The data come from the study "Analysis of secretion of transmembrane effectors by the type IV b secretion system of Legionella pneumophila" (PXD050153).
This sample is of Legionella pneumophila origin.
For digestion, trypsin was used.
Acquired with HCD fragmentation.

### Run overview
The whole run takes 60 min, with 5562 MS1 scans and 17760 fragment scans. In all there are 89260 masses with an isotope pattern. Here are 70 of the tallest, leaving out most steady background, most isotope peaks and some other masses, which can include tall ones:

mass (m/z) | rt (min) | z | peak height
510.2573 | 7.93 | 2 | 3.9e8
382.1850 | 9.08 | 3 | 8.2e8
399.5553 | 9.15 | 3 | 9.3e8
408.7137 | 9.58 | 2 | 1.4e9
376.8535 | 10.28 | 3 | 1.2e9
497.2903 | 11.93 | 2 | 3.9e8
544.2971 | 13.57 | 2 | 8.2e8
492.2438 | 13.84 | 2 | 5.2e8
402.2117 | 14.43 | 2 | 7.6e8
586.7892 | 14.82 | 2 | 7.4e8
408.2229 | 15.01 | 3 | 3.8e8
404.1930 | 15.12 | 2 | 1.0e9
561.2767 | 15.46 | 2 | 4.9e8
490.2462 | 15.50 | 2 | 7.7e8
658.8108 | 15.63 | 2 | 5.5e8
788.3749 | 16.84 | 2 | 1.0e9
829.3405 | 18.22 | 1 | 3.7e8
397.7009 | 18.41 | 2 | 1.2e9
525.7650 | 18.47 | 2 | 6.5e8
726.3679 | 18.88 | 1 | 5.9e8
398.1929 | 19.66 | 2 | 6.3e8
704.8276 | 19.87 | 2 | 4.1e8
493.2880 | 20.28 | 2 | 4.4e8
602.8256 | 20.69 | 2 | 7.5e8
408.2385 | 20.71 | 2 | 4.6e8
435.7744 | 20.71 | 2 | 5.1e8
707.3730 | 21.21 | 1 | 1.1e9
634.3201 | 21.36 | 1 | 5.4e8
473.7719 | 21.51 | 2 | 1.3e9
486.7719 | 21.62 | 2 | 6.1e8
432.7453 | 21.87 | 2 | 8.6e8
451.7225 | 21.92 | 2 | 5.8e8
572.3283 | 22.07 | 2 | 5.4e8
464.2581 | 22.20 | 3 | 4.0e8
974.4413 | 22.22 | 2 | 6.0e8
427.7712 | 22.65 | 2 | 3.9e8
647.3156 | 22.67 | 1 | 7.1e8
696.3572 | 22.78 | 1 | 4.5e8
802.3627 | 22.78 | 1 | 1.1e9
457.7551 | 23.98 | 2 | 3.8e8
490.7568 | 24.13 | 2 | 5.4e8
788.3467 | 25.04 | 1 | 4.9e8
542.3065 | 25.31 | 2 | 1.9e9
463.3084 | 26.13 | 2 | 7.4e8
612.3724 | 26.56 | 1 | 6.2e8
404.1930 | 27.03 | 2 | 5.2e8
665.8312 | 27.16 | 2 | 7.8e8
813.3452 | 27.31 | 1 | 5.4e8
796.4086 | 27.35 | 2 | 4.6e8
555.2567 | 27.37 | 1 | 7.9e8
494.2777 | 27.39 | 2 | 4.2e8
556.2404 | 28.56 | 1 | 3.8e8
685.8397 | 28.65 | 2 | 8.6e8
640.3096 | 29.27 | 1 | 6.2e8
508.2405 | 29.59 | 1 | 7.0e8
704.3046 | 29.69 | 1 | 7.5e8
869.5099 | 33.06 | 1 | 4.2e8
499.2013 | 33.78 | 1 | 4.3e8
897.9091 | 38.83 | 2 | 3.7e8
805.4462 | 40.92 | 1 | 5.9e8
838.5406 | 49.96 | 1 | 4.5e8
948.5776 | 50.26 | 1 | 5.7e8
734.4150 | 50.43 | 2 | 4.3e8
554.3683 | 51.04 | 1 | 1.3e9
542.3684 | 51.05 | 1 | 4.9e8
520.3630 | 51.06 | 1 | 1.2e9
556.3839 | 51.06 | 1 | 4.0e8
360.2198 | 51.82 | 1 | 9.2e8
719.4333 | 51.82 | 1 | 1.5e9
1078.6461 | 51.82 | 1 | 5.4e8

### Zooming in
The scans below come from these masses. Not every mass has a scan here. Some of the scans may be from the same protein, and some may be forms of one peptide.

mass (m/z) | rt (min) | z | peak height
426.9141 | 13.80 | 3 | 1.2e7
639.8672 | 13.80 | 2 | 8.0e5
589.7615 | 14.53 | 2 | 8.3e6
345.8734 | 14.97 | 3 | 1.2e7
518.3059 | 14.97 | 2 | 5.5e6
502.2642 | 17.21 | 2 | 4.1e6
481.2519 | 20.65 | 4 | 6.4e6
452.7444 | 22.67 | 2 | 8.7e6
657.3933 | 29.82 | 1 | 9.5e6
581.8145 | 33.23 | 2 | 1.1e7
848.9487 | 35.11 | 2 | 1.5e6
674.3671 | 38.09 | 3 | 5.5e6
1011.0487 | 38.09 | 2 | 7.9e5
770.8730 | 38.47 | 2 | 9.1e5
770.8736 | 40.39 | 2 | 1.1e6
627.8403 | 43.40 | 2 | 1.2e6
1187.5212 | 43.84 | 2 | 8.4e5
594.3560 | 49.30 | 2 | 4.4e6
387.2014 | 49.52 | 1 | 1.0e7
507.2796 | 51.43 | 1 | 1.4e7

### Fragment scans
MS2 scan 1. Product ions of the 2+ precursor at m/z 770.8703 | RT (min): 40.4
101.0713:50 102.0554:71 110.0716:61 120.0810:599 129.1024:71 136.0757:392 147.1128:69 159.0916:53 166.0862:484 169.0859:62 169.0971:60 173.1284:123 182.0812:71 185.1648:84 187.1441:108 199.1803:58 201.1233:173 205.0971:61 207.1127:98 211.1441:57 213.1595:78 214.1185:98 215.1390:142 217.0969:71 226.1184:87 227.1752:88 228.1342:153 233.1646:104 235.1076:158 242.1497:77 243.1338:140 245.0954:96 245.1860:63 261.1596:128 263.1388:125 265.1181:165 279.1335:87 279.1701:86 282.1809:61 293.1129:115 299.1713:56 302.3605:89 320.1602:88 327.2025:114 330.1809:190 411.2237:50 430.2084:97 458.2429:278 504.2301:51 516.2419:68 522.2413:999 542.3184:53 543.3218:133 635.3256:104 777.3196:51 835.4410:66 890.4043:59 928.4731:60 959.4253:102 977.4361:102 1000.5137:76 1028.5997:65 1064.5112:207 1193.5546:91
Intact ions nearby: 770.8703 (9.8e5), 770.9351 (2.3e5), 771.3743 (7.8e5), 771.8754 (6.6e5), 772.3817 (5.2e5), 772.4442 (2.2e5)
Plausible peptides:
  FSLEGGDSLIPMM[Oxidation]K	weak, 55%
  FSLEGGDSLIPM[Oxidation]MK	weak, 45%
Peaks accounted for (best match):
102.06  immonium E
120.08  immonium F
129.10  y1-H2O
147.11  y1
207.11  a2
217.10  b2-H2O
235.11  b2
330.18  b3-H2O
458.24  y4-CH4SO
504.23  y4-H2O
516.24  b5-H2O
522.24  y4
635.33  y5
835.44  y7
1000.51  y10-CH4SO
1064.51  y10
1193.55  y11

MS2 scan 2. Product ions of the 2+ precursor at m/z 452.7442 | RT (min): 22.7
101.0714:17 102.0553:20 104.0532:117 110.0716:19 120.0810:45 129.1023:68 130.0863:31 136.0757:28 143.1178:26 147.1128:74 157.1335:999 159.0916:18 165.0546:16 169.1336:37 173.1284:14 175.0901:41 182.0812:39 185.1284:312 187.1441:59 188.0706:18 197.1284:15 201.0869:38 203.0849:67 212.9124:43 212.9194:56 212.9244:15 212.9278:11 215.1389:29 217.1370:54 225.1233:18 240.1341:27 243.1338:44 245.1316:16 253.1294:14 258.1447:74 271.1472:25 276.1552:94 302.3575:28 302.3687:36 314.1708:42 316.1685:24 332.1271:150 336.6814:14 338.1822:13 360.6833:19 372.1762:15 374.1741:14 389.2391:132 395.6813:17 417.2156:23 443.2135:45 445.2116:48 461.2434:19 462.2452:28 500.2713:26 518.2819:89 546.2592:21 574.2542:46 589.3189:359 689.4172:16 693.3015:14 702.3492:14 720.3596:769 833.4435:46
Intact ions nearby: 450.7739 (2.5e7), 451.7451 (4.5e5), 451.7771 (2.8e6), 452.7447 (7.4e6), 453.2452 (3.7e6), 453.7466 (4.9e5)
Plausible peptides:
  ALMAELEK	very strong, 99%
Peaks accounted for:
102.06  immonium E
104.05  immonium M
129.10  y1-H2O
130.09  y1-NH3
147.11  y1
157.13  a2
175.09  internal MA-CO
185.13  b2
201.09  internal AE
203.08  internal MA
215.14  internal EL-CO
217.14  internal LM-CO
225.12  internal EL-H2O
243.13  internal EL
245.13  internal LM
258.14  y2-H2O
276.16  y2
314.17  internal AEL
316.17  b3
332.13  internal MAE
360.68  y6++
372.18  internal ELE
389.24  y3
443.21  internal AELE
445.21  internal LMAE
500.27  y4-H2O
518.28  y4
589.32  y5
702.35  y6-H2O
720.36  y6
833.44  y7

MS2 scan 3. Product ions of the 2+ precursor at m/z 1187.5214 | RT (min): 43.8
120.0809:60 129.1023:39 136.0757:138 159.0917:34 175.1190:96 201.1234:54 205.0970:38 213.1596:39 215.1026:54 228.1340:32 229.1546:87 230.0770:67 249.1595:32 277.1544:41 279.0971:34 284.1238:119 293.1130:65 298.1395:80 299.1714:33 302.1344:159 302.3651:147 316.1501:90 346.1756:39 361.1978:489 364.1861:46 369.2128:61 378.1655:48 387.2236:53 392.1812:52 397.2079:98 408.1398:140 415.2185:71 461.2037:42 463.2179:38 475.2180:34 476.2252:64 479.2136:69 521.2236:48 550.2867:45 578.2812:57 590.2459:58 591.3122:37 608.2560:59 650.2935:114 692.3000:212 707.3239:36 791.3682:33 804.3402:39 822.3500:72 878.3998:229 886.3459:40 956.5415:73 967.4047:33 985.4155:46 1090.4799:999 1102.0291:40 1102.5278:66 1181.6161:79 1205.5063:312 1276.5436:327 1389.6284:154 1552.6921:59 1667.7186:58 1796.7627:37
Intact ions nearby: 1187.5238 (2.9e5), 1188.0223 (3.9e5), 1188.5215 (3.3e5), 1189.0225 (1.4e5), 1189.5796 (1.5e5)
Plausible peptides:
  VDSLYEDYLADPDSVSEDWR	very strong, 99%
Peaks accounted for:
136.08  immonium Y
159.09  immonium W
175.12  y1
201.12  internal SL
215.10  b2
249.16  internal LY-CO
277.15  internal LY
279.10  internal DY
284.12  b3-H2O
293.11  internal YE
298.14  internal DSL-H2O
302.13  b3
316.15  internal DSL
346.18  internal SLY-H2O
361.20  y2
364.19  internal SLY
387.22  a4
392.18  internal DYL
397.21  b4-H2O
408.14  internal YED
415.22  b4
463.22  internal DYLA
476.23  y3
479.21  internal DSLY
521.22  internal LYED
550.29  a5
578.28  b5
692.30  y5
707.32  b6
791.37  y6
804.34  b7-H2O
822.35  b7
878.40  y7
967.40  b8-H2O
985.42  b8
1090.48  y9
1205.51  y10
1276.54  y11
1389.63  y12
1552.69  y13
1667.72  y14
1796.76  y15

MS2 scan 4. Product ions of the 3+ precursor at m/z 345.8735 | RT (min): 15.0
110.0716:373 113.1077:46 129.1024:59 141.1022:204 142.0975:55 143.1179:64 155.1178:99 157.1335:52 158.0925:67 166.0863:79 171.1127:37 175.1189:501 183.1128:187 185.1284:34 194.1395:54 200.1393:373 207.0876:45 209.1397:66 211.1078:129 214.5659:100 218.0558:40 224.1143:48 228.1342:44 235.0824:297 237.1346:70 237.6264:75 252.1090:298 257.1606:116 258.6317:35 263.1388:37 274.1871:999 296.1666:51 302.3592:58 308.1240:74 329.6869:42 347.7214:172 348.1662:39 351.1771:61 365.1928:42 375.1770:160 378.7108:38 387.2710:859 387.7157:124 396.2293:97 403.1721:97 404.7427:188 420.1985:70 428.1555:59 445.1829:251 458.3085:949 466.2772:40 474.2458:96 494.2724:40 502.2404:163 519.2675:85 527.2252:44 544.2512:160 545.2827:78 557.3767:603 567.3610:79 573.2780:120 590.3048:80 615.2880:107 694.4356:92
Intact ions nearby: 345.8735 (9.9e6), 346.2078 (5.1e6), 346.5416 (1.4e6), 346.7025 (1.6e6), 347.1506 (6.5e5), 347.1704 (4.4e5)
Plausible peptides:
  NLNHVAIVR	very strong, 99%
Peaks accounted for:
110.07  immonium H
143.12  internal VA-CO
157.13  internal AI-CO
158.09  y1-NH3
171.11  internal VA
175.12  y1
185.13  internal AI
194.14  y3++
200.14  a2
209.14  internal HV-CO
211.11  b2-NH3
224.11  internal NH-CO
228.13  b2
237.13  internal HV
252.11  internal NH
257.16  y2-NH3
274.19  y2
347.72  y6++
351.18  internal NHV
365.19  internal LNH
387.27  y3
396.23  y7-NH3++
404.74  y7++
458.31  y4
557.38  y5
694.44  y6

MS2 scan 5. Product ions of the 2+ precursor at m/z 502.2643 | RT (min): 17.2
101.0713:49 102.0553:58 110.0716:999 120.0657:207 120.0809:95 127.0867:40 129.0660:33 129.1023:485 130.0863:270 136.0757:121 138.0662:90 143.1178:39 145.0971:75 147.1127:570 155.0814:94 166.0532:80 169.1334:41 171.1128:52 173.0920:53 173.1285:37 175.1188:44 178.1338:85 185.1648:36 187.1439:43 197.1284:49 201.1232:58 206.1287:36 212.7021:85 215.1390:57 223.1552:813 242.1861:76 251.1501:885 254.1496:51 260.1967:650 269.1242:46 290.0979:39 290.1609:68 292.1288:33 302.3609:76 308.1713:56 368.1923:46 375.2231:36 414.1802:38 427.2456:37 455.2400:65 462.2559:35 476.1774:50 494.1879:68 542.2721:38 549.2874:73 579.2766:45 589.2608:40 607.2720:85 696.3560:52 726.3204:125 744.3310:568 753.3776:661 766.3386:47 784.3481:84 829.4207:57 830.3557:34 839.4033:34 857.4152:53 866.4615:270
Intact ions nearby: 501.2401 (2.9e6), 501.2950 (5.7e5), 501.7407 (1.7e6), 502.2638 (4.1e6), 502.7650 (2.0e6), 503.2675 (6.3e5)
Plausible peptides:
  HLGFSSDIK	very strong, 99%
Peaks accounted for:
110.07  immonium H
120.08  immonium F
129.10  y1-H2O
130.09  y1-NH3
143.12  internal LG-CO
147.11  y1
171.11  internal LG
223.16  a2
242.19  y2-H2O
251.15  b2
260.20  y2
290.10  internal SSD
290.16  b3-H2O
292.13  internal GFS
308.17  b3
375.22  y3
427.25  a4
455.24  b4
462.26  y4
542.27  b5
549.29  y5
696.36  y6
726.32  b7-H2O
744.33  b7
753.38  y7
829.42  a8
839.40  b8-H2O
857.42  b8
866.46  y8

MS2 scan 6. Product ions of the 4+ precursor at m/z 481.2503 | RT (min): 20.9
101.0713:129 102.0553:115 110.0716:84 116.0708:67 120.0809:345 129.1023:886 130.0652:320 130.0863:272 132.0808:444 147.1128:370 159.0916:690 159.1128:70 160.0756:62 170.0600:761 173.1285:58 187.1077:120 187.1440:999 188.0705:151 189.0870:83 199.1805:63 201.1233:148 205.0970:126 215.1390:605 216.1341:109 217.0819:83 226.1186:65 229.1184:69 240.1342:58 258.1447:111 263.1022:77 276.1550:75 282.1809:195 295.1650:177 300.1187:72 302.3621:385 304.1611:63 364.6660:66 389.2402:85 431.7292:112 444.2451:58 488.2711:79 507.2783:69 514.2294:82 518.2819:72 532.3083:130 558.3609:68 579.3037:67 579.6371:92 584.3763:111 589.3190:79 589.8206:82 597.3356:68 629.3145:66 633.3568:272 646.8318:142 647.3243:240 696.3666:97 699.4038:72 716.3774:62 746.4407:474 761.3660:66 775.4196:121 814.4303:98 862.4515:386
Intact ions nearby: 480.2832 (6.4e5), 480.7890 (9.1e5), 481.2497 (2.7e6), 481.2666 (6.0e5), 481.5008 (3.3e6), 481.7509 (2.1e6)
Plausible peptides:
  WTDKVDTTISKEELEK	very strong, 99%
Peaks accounted for:
102.06  immonium E
129.10  y1-H2O
130.09  y1-NH3
147.11  y1
159.09  immonium W
258.14  y2-H2O
276.16  y2
364.67  b6-NH3++
389.24  y3
431.73  y7++
444.25  internal TDKV
488.27  y8++
507.28  y13+++
514.23  b4-NH3
518.28  y4
579.30  y15+++
579.64  y15+++ isotope
589.32  y10++
589.82  y10++ isotope
629.31  y5-H2O
646.83  y11++
647.32  y5
696.37  y12++
775.42  y6
862.45  y7

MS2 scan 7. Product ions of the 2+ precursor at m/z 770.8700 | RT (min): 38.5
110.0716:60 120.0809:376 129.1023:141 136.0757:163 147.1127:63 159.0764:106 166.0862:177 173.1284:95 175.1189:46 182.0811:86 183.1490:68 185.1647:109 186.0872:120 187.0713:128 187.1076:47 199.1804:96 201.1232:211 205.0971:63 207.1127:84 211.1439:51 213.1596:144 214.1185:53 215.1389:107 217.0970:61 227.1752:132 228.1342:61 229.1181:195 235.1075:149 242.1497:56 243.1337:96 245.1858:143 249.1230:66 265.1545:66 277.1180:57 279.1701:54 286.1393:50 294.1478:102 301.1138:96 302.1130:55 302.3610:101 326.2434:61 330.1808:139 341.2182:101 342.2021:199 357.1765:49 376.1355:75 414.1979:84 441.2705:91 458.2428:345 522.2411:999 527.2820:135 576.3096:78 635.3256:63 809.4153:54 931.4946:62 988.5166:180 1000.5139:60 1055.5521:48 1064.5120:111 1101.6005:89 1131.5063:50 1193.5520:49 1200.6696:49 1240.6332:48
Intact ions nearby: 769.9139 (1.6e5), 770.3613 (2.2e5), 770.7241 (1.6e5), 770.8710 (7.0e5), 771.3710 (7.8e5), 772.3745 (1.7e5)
Plausible peptides:
  FSLEGGDSLIPMM[Oxidation]K	strong, 95%
  FSLEGGDSLIPM[Oxidation]MK	very weak, 5%
Peaks accounted for (best match):
120.08  immonium F
129.10  y1-H2O
147.11  y1
207.11  a2
217.10  b2-H2O
235.11  b2
277.12  y2-NH3
294.15  y2
330.18  b3-H2O
357.18  internal LEGG
376.14  internal PMM[Oxidation]
458.24  y4-CH4SO
522.24  y4
635.33  y5
1000.51  y10-CH4SO
1064.51  y10
1193.55  y11

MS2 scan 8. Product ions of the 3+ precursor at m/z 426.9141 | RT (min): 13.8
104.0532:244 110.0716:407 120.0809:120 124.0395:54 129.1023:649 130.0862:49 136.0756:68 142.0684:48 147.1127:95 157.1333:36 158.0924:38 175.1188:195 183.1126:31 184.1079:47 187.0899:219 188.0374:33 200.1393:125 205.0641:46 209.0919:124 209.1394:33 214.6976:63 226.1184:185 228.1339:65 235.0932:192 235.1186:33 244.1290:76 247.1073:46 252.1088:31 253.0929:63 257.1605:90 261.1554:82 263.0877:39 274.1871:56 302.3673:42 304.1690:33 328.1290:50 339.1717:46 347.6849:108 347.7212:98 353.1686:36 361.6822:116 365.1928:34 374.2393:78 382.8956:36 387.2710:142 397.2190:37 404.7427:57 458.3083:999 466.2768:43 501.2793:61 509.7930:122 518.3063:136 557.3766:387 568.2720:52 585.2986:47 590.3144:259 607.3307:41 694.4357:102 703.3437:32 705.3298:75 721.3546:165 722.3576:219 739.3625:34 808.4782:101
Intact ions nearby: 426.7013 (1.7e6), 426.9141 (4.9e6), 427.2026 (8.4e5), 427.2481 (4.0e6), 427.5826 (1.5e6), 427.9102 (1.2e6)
Relative to scan 4, the neutral mass is about 243.12 Da heavier. The peaks in common include that scan's y1, y2, y3, y4, y5, y6, y6++ and y7++.
Plausible peptides:
  DKNLNHVAIVR	very strong, 98%
Peaks accounted for:
110.07  immonium H
158.09  y1-NH3
175.12  y1
200.14  internal NL-CO
226.12  b2-H2O
228.13  internal NL
244.13  b2
252.11  internal NH
257.16  y2-NH3
274.19  y2
347.72  y6++
353.17  b6-NH3++
361.68  b6++
365.19  internal LNH
387.27  y3
404.74  y7++
458.31  y4
509.79  y9-NH3++
518.31  y9++
557.38  y5
568.27  b5-NH3
585.30  b5
694.44  y6
705.33  b6-NH3
722.36  b6
808.48  y7

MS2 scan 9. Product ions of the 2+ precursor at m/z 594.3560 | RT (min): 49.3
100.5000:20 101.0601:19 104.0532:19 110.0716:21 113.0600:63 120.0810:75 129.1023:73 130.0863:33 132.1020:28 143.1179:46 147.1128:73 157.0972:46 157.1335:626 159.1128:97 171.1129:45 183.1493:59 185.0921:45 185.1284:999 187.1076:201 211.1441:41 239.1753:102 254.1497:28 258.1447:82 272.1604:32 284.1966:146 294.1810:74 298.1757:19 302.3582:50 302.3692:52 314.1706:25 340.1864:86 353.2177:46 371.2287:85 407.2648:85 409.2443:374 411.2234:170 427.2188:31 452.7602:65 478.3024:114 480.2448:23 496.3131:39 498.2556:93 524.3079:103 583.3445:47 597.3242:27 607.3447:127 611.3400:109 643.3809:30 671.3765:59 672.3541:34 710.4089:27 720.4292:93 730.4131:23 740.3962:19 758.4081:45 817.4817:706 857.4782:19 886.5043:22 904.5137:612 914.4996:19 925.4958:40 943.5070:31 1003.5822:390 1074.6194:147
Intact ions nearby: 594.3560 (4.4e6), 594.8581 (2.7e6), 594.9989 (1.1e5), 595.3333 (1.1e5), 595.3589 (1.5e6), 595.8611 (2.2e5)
Plausible peptides:
  LAVSPLEALFK	very strong, 99%
Peaks accounted for:
120.08  immonium F
129.10  y1-H2O
130.09  y1-NH3
143.12  internal AV-CO
147.11  y1
157.10  internal SP-CO
157.13  a2
159.11  internal VS-CO
171.11  internal AV
183.15  internal PL-CO
185.09  internal SP
185.13  b2
187.11  internal VS
211.14  internal PL
258.14  internal AVS
284.20  b3
294.18  y2
298.18  internal SPL
314.17  internal LEA
340.19  internal PLE
353.22  b4-H2O
371.23  b4
407.26  y3
409.24  y7++
411.22  internal PLEA
427.22  internal SPLE
452.76  y8++
478.30  y4
524.31  internal PLEAL
607.34  y5
671.38  internal PLEALF
710.41  b7
720.43  y6
817.48  y7
886.50  y8-H2O
904.51  y8
1003.58  y9
1074.62  y10

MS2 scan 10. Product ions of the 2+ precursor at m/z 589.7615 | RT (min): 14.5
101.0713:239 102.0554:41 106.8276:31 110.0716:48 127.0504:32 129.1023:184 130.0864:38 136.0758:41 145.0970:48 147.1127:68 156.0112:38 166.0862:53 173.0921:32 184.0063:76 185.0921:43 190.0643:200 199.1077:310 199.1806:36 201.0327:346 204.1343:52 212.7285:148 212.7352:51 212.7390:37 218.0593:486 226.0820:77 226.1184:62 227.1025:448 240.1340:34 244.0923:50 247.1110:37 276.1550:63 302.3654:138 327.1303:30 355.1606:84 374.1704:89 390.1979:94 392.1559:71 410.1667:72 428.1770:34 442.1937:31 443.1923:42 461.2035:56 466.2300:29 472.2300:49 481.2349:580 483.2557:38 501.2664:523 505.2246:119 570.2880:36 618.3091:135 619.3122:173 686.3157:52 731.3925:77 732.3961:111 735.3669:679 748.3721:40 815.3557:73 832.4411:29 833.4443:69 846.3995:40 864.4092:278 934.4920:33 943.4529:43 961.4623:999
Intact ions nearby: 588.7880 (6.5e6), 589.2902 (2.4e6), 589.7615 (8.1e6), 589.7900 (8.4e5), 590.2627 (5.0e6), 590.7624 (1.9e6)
Plausible peptides:
  GC[Carbamidomethyl]PEFSPQEK	strong, 95%
Peaks accounted for:
101.07  immonium Q
102.06  immonium E
129.10  y1-H2O
130.09  y1-NH3
147.11  y1
185.09  internal SP
190.06  a2
199.11  internal PE-CO
218.06  b2
226.12  internal PQ
227.10  internal PE
276.16  y2
355.16  internal PQE
374.17  internal PEF
442.19  internal SPQE
461.20  internal PEFS
472.23  y8-H2O++
481.23  y8++
483.26  y4-H2O
501.27  y4
570.29  y5-H2O
686.32  internal PEFSPQ
735.37  y6
846.40  y7-H2O
864.41  y7
943.45  y8-H2O
961.46  y8
Likely also present: ENTTIIDGEGK (2+, m/z 588.79): y2 204.13, b2 244.09, y4 390.20, y5 505.22, y6 618.31, y7 731.39, y8 832.44

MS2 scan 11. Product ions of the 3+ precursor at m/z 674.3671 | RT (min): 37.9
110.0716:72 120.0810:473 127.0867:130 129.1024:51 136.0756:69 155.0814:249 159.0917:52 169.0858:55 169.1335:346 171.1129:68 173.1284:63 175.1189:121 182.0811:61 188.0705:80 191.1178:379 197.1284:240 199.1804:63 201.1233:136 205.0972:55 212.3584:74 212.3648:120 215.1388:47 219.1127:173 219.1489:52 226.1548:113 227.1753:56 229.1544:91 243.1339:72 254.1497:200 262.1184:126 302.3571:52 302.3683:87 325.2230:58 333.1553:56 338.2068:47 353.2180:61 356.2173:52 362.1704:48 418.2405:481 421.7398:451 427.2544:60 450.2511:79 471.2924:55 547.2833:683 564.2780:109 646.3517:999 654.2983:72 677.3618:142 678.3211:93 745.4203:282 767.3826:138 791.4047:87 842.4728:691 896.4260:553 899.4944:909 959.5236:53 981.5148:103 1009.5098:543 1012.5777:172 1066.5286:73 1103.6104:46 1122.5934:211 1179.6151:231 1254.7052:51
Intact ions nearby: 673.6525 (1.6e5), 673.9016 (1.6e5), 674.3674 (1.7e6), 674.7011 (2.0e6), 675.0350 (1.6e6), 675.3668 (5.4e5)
Plausible peptides:
  AFNPSHLEIIGPVVEGSVR	very strong, 99%
Peaks accounted for:
110.07  immonium H
120.08  immonium F
127.09  internal GP-CO
155.08  internal GP
169.13  internal PV-CO
171.11  internal IG
175.12  y1
191.12  a2
197.13  internal PV
199.18  internal II-CO
215.14  internal LE-CO
219.11  b2
227.18  internal II
243.13  internal LE
254.15  internal GPV
262.12  internal FN
333.16  b3
338.21  internal LEI-H2O
353.22  internal GPVV
356.22  internal LEI
418.24  y4
421.74  y8++
450.25  y9++
547.28  y5
564.28  internal PSHLE
646.35  y6
654.30  b6
677.36  internal PSHLEI
745.42  y7
767.38  b7
842.47  y8
896.43  b8
899.49  y9
981.51  a9
1009.51  b9
1012.58  y10
1122.59  b10
1179.62  b11
1254.71  y12

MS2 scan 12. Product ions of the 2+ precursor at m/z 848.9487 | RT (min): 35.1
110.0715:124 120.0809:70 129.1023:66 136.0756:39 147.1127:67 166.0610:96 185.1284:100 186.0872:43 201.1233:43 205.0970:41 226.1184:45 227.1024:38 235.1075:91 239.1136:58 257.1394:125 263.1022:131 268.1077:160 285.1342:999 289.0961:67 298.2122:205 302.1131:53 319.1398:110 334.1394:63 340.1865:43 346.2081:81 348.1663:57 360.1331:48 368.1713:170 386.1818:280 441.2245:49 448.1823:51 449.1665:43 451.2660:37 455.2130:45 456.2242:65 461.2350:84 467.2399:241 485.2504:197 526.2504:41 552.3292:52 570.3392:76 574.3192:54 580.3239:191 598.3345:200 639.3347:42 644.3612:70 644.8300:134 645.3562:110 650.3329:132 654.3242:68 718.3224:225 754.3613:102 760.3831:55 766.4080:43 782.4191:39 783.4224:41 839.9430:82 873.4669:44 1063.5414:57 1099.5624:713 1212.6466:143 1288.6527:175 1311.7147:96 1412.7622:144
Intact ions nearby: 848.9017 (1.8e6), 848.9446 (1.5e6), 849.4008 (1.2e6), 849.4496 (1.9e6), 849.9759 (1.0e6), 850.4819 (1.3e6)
Plausible peptides:
  FHTVIPEIDALDAQK	very strong, 99%
Peaks accounted for:
110.07  immonium H
120.08  immonium F
129.10  y1-H2O
147.11  y1
185.13  internal AL
201.12  internal TV
227.10  internal PE
239.11  internal HT
257.14  a2
285.13  b2
340.19  internal IPE
346.21  y3
368.17  b3-H2O
386.18  b3
451.27  internal HTVI
455.21  internal PEID
461.24  y4
467.24  b4-H2O
485.25  b4
526.25  internal PEIDA
570.34  a5
574.32  y5
580.32  b5-H2O
598.33  b5
639.33  internal PEIDAL
645.36  y6
760.38  y7
766.41  y14-H2O++
839.94  parent-H2O++
873.47  y8
1099.56  y10
1212.65  y11
1311.71  y12
1412.76  y13

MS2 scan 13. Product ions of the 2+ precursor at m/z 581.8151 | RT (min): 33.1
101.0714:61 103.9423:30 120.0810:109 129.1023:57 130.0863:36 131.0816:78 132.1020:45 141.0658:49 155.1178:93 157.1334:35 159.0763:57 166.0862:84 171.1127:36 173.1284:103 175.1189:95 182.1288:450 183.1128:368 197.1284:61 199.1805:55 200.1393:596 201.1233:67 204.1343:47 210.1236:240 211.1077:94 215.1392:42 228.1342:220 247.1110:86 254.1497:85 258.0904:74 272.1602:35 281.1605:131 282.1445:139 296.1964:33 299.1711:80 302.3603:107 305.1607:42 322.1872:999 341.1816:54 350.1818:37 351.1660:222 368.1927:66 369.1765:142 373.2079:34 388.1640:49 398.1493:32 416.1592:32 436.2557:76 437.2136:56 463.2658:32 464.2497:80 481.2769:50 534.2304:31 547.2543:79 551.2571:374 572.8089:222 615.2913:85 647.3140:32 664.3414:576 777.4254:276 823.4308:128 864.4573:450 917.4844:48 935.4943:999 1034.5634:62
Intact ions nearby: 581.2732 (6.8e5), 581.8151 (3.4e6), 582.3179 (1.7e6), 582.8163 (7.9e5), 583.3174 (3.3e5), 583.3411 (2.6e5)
Plausible peptides:
  QVASLINDFR	very strong, 99%
Peaks accounted for:
101.07  a1
120.08  immonium F
131.08  internal AS-CO
141.07  internal AS-H2O
159.08  internal AS
171.11  internal VA
173.13  internal SL-CO
175.12  y1
183.11  internal SL-H2O
200.14  a2
201.12  internal SL
210.12  b2-H2O
211.11  b2-NH3
228.13  b2
254.15  internal ASL-H2O
272.16  internal ASL
281.16  b3-H2O
282.14  b3-NH3
299.17  b3
305.16  y2-NH3
322.19  y2
368.19  b4-H2O
369.18  b4-NH3
437.21  y3
481.28  b5-H2O
534.23  y4-NH3
551.26  y4
572.81  parent-H2O++
647.31  y5-NH3
664.34  y5
777.43  y6
823.43  b8-H2O
864.46  y7
917.48  y8-H2O
935.49  y8
1034.56  y9

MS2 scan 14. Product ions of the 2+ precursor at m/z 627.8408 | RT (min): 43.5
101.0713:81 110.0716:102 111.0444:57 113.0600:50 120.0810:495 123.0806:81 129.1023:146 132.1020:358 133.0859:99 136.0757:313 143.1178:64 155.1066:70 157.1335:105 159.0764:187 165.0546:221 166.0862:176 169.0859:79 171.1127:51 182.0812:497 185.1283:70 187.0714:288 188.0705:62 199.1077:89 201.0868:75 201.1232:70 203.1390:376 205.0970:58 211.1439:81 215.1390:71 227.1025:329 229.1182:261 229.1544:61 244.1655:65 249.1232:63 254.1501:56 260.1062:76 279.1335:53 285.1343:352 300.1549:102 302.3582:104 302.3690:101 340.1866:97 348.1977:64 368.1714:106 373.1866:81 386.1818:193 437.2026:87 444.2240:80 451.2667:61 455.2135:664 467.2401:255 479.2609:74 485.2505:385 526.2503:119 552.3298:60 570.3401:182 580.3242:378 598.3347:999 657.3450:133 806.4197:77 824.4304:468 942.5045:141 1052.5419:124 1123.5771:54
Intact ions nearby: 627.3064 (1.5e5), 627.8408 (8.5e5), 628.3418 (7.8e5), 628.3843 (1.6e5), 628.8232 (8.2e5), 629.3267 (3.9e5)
Relative to scan 12, this peptide measures about 442.22 Da lighter. The peaks in common include scan 12's b2, b3, b4 and b5. Moved by the same mass: that scan's y5 to 132.10 (y1 here), y6 to 203.14 (y2 here), y10 to 657.35 (y6 here).
Plausible peptides:
  FHTVIPEIDAL	very strong, 99%
Peaks accounted for:
110.07  immonium H
120.08  immonium F
132.10  y1
159.08  internal DA-CO
185.13  y2-H2O
187.07  internal DA
199.11  internal PE-CO
201.12  internal TV
203.14  y2
211.14  internal IP
227.10  internal PE
229.12  internal ID
285.13  b2
300.15  y3-H2O
340.19  internal IPE
348.20  b6++
368.17  b3-H2O
386.18  b3
451.27  internal HTVI
455.21  internal PEID
467.24  b4-H2O
485.25  b4
526.25  internal PEIDA
570.34  a5
580.32  b5-H2O
598.33  b5
657.35  y6
806.42  b7-H2O
824.43  b7
1052.54  b9
1123.58  b10

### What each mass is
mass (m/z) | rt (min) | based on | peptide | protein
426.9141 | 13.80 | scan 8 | DKNLNHVAIVR | 2-oxoglutarate dehydrogenase E1 component (A0AAN5PGQ1)
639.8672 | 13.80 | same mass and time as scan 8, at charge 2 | DKNLNHVAIVR | 2-oxoglutarate dehydrogenase E1 component (A0AAN5PGQ1)
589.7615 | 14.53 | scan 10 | GC[Carbamidomethyl]PEFSPQEK | 2-oxoglutarate dehydrogenase E1 component (A0AAN5PGQ1)
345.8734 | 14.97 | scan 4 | NLNHVAIVR | 2-oxoglutarate dehydrogenase E1 component (A0AAN5PGQ1)
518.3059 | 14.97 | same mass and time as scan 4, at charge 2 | NLNHVAIVR | 2-oxoglutarate dehydrogenase E1 component (A0AAN5PGQ1)
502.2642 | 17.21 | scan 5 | HLGFSSDIK | 2-oxoglutarate dehydrogenase E1 component (A0AAN5PGQ1)
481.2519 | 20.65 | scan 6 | WTDKVDTTISKEELEK | 2-oxoglutarate dehydrogenase E1 component (A0AAN5PGQ1)
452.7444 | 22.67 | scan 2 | ALMAELEK | 2-oxoglutarate dehydrogenase E1 component (A0AAN5PGQ1)
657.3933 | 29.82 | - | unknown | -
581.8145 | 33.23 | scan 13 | QVASLINDFR | 2-oxoglutarate dehydrogenase E1 component (A0AAN5PGQ1)
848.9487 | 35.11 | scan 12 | FHTVIPEIDALDAQK | 2-oxoglutarate dehydrogenase E1 component (A0AAN5PGQ1)
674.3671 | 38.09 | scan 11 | AFNPSHLEIIGPVVEGSVR | 2-oxoglutarate dehydrogenase E1 component (A0AAN5PGQ1)
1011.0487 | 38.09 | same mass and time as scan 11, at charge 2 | AFNPSHLEIIGPVVEGSVR | 2-oxoglutarate dehydrogenase E1 component (A0AAN5PGQ1)
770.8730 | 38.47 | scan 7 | FSLEGGDSLIPMM[Oxidation]K (site uncertain) | 2-oxoglutarate dehydrogenase E1 component (A0AAN5PGQ1)
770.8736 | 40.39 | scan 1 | FSLEGGDSLIPMM[Oxidation]K (site uncertain) | 2-oxoglutarate dehydrogenase E1 component (A0AAN5PGQ1)
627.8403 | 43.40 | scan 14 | FHTVIPEIDAL | 2-oxoglutarate dehydrogenase E1 component (A0AAN5PGQ1)
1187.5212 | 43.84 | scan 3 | VDSLYEDYLADPDSVSEDWR | 2-oxoglutarate dehydrogenase E1 component (A0AAN5PGQ1)
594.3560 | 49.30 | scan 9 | LAVSPLEALFK | 2-oxoglutarate dehydrogenase E1 component (A0AAN5PGQ1)
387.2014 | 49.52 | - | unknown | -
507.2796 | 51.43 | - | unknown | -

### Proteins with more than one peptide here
- Scans 1, 2, 3, 4, 5, 6, 7, 8, 9, 10, 11, 12, 13 and 14: 13 peptides of 2-oxoglutarate dehydrogenase E1 component (JBJ86_08275, A0AAN5PGQ1). These scans cover residues 31-50, 96-105, 197-206, 233-246, 303-311, 323-341, 550-565, 796-806, 809-823, 844-854 and 865-872 of its 944 residues.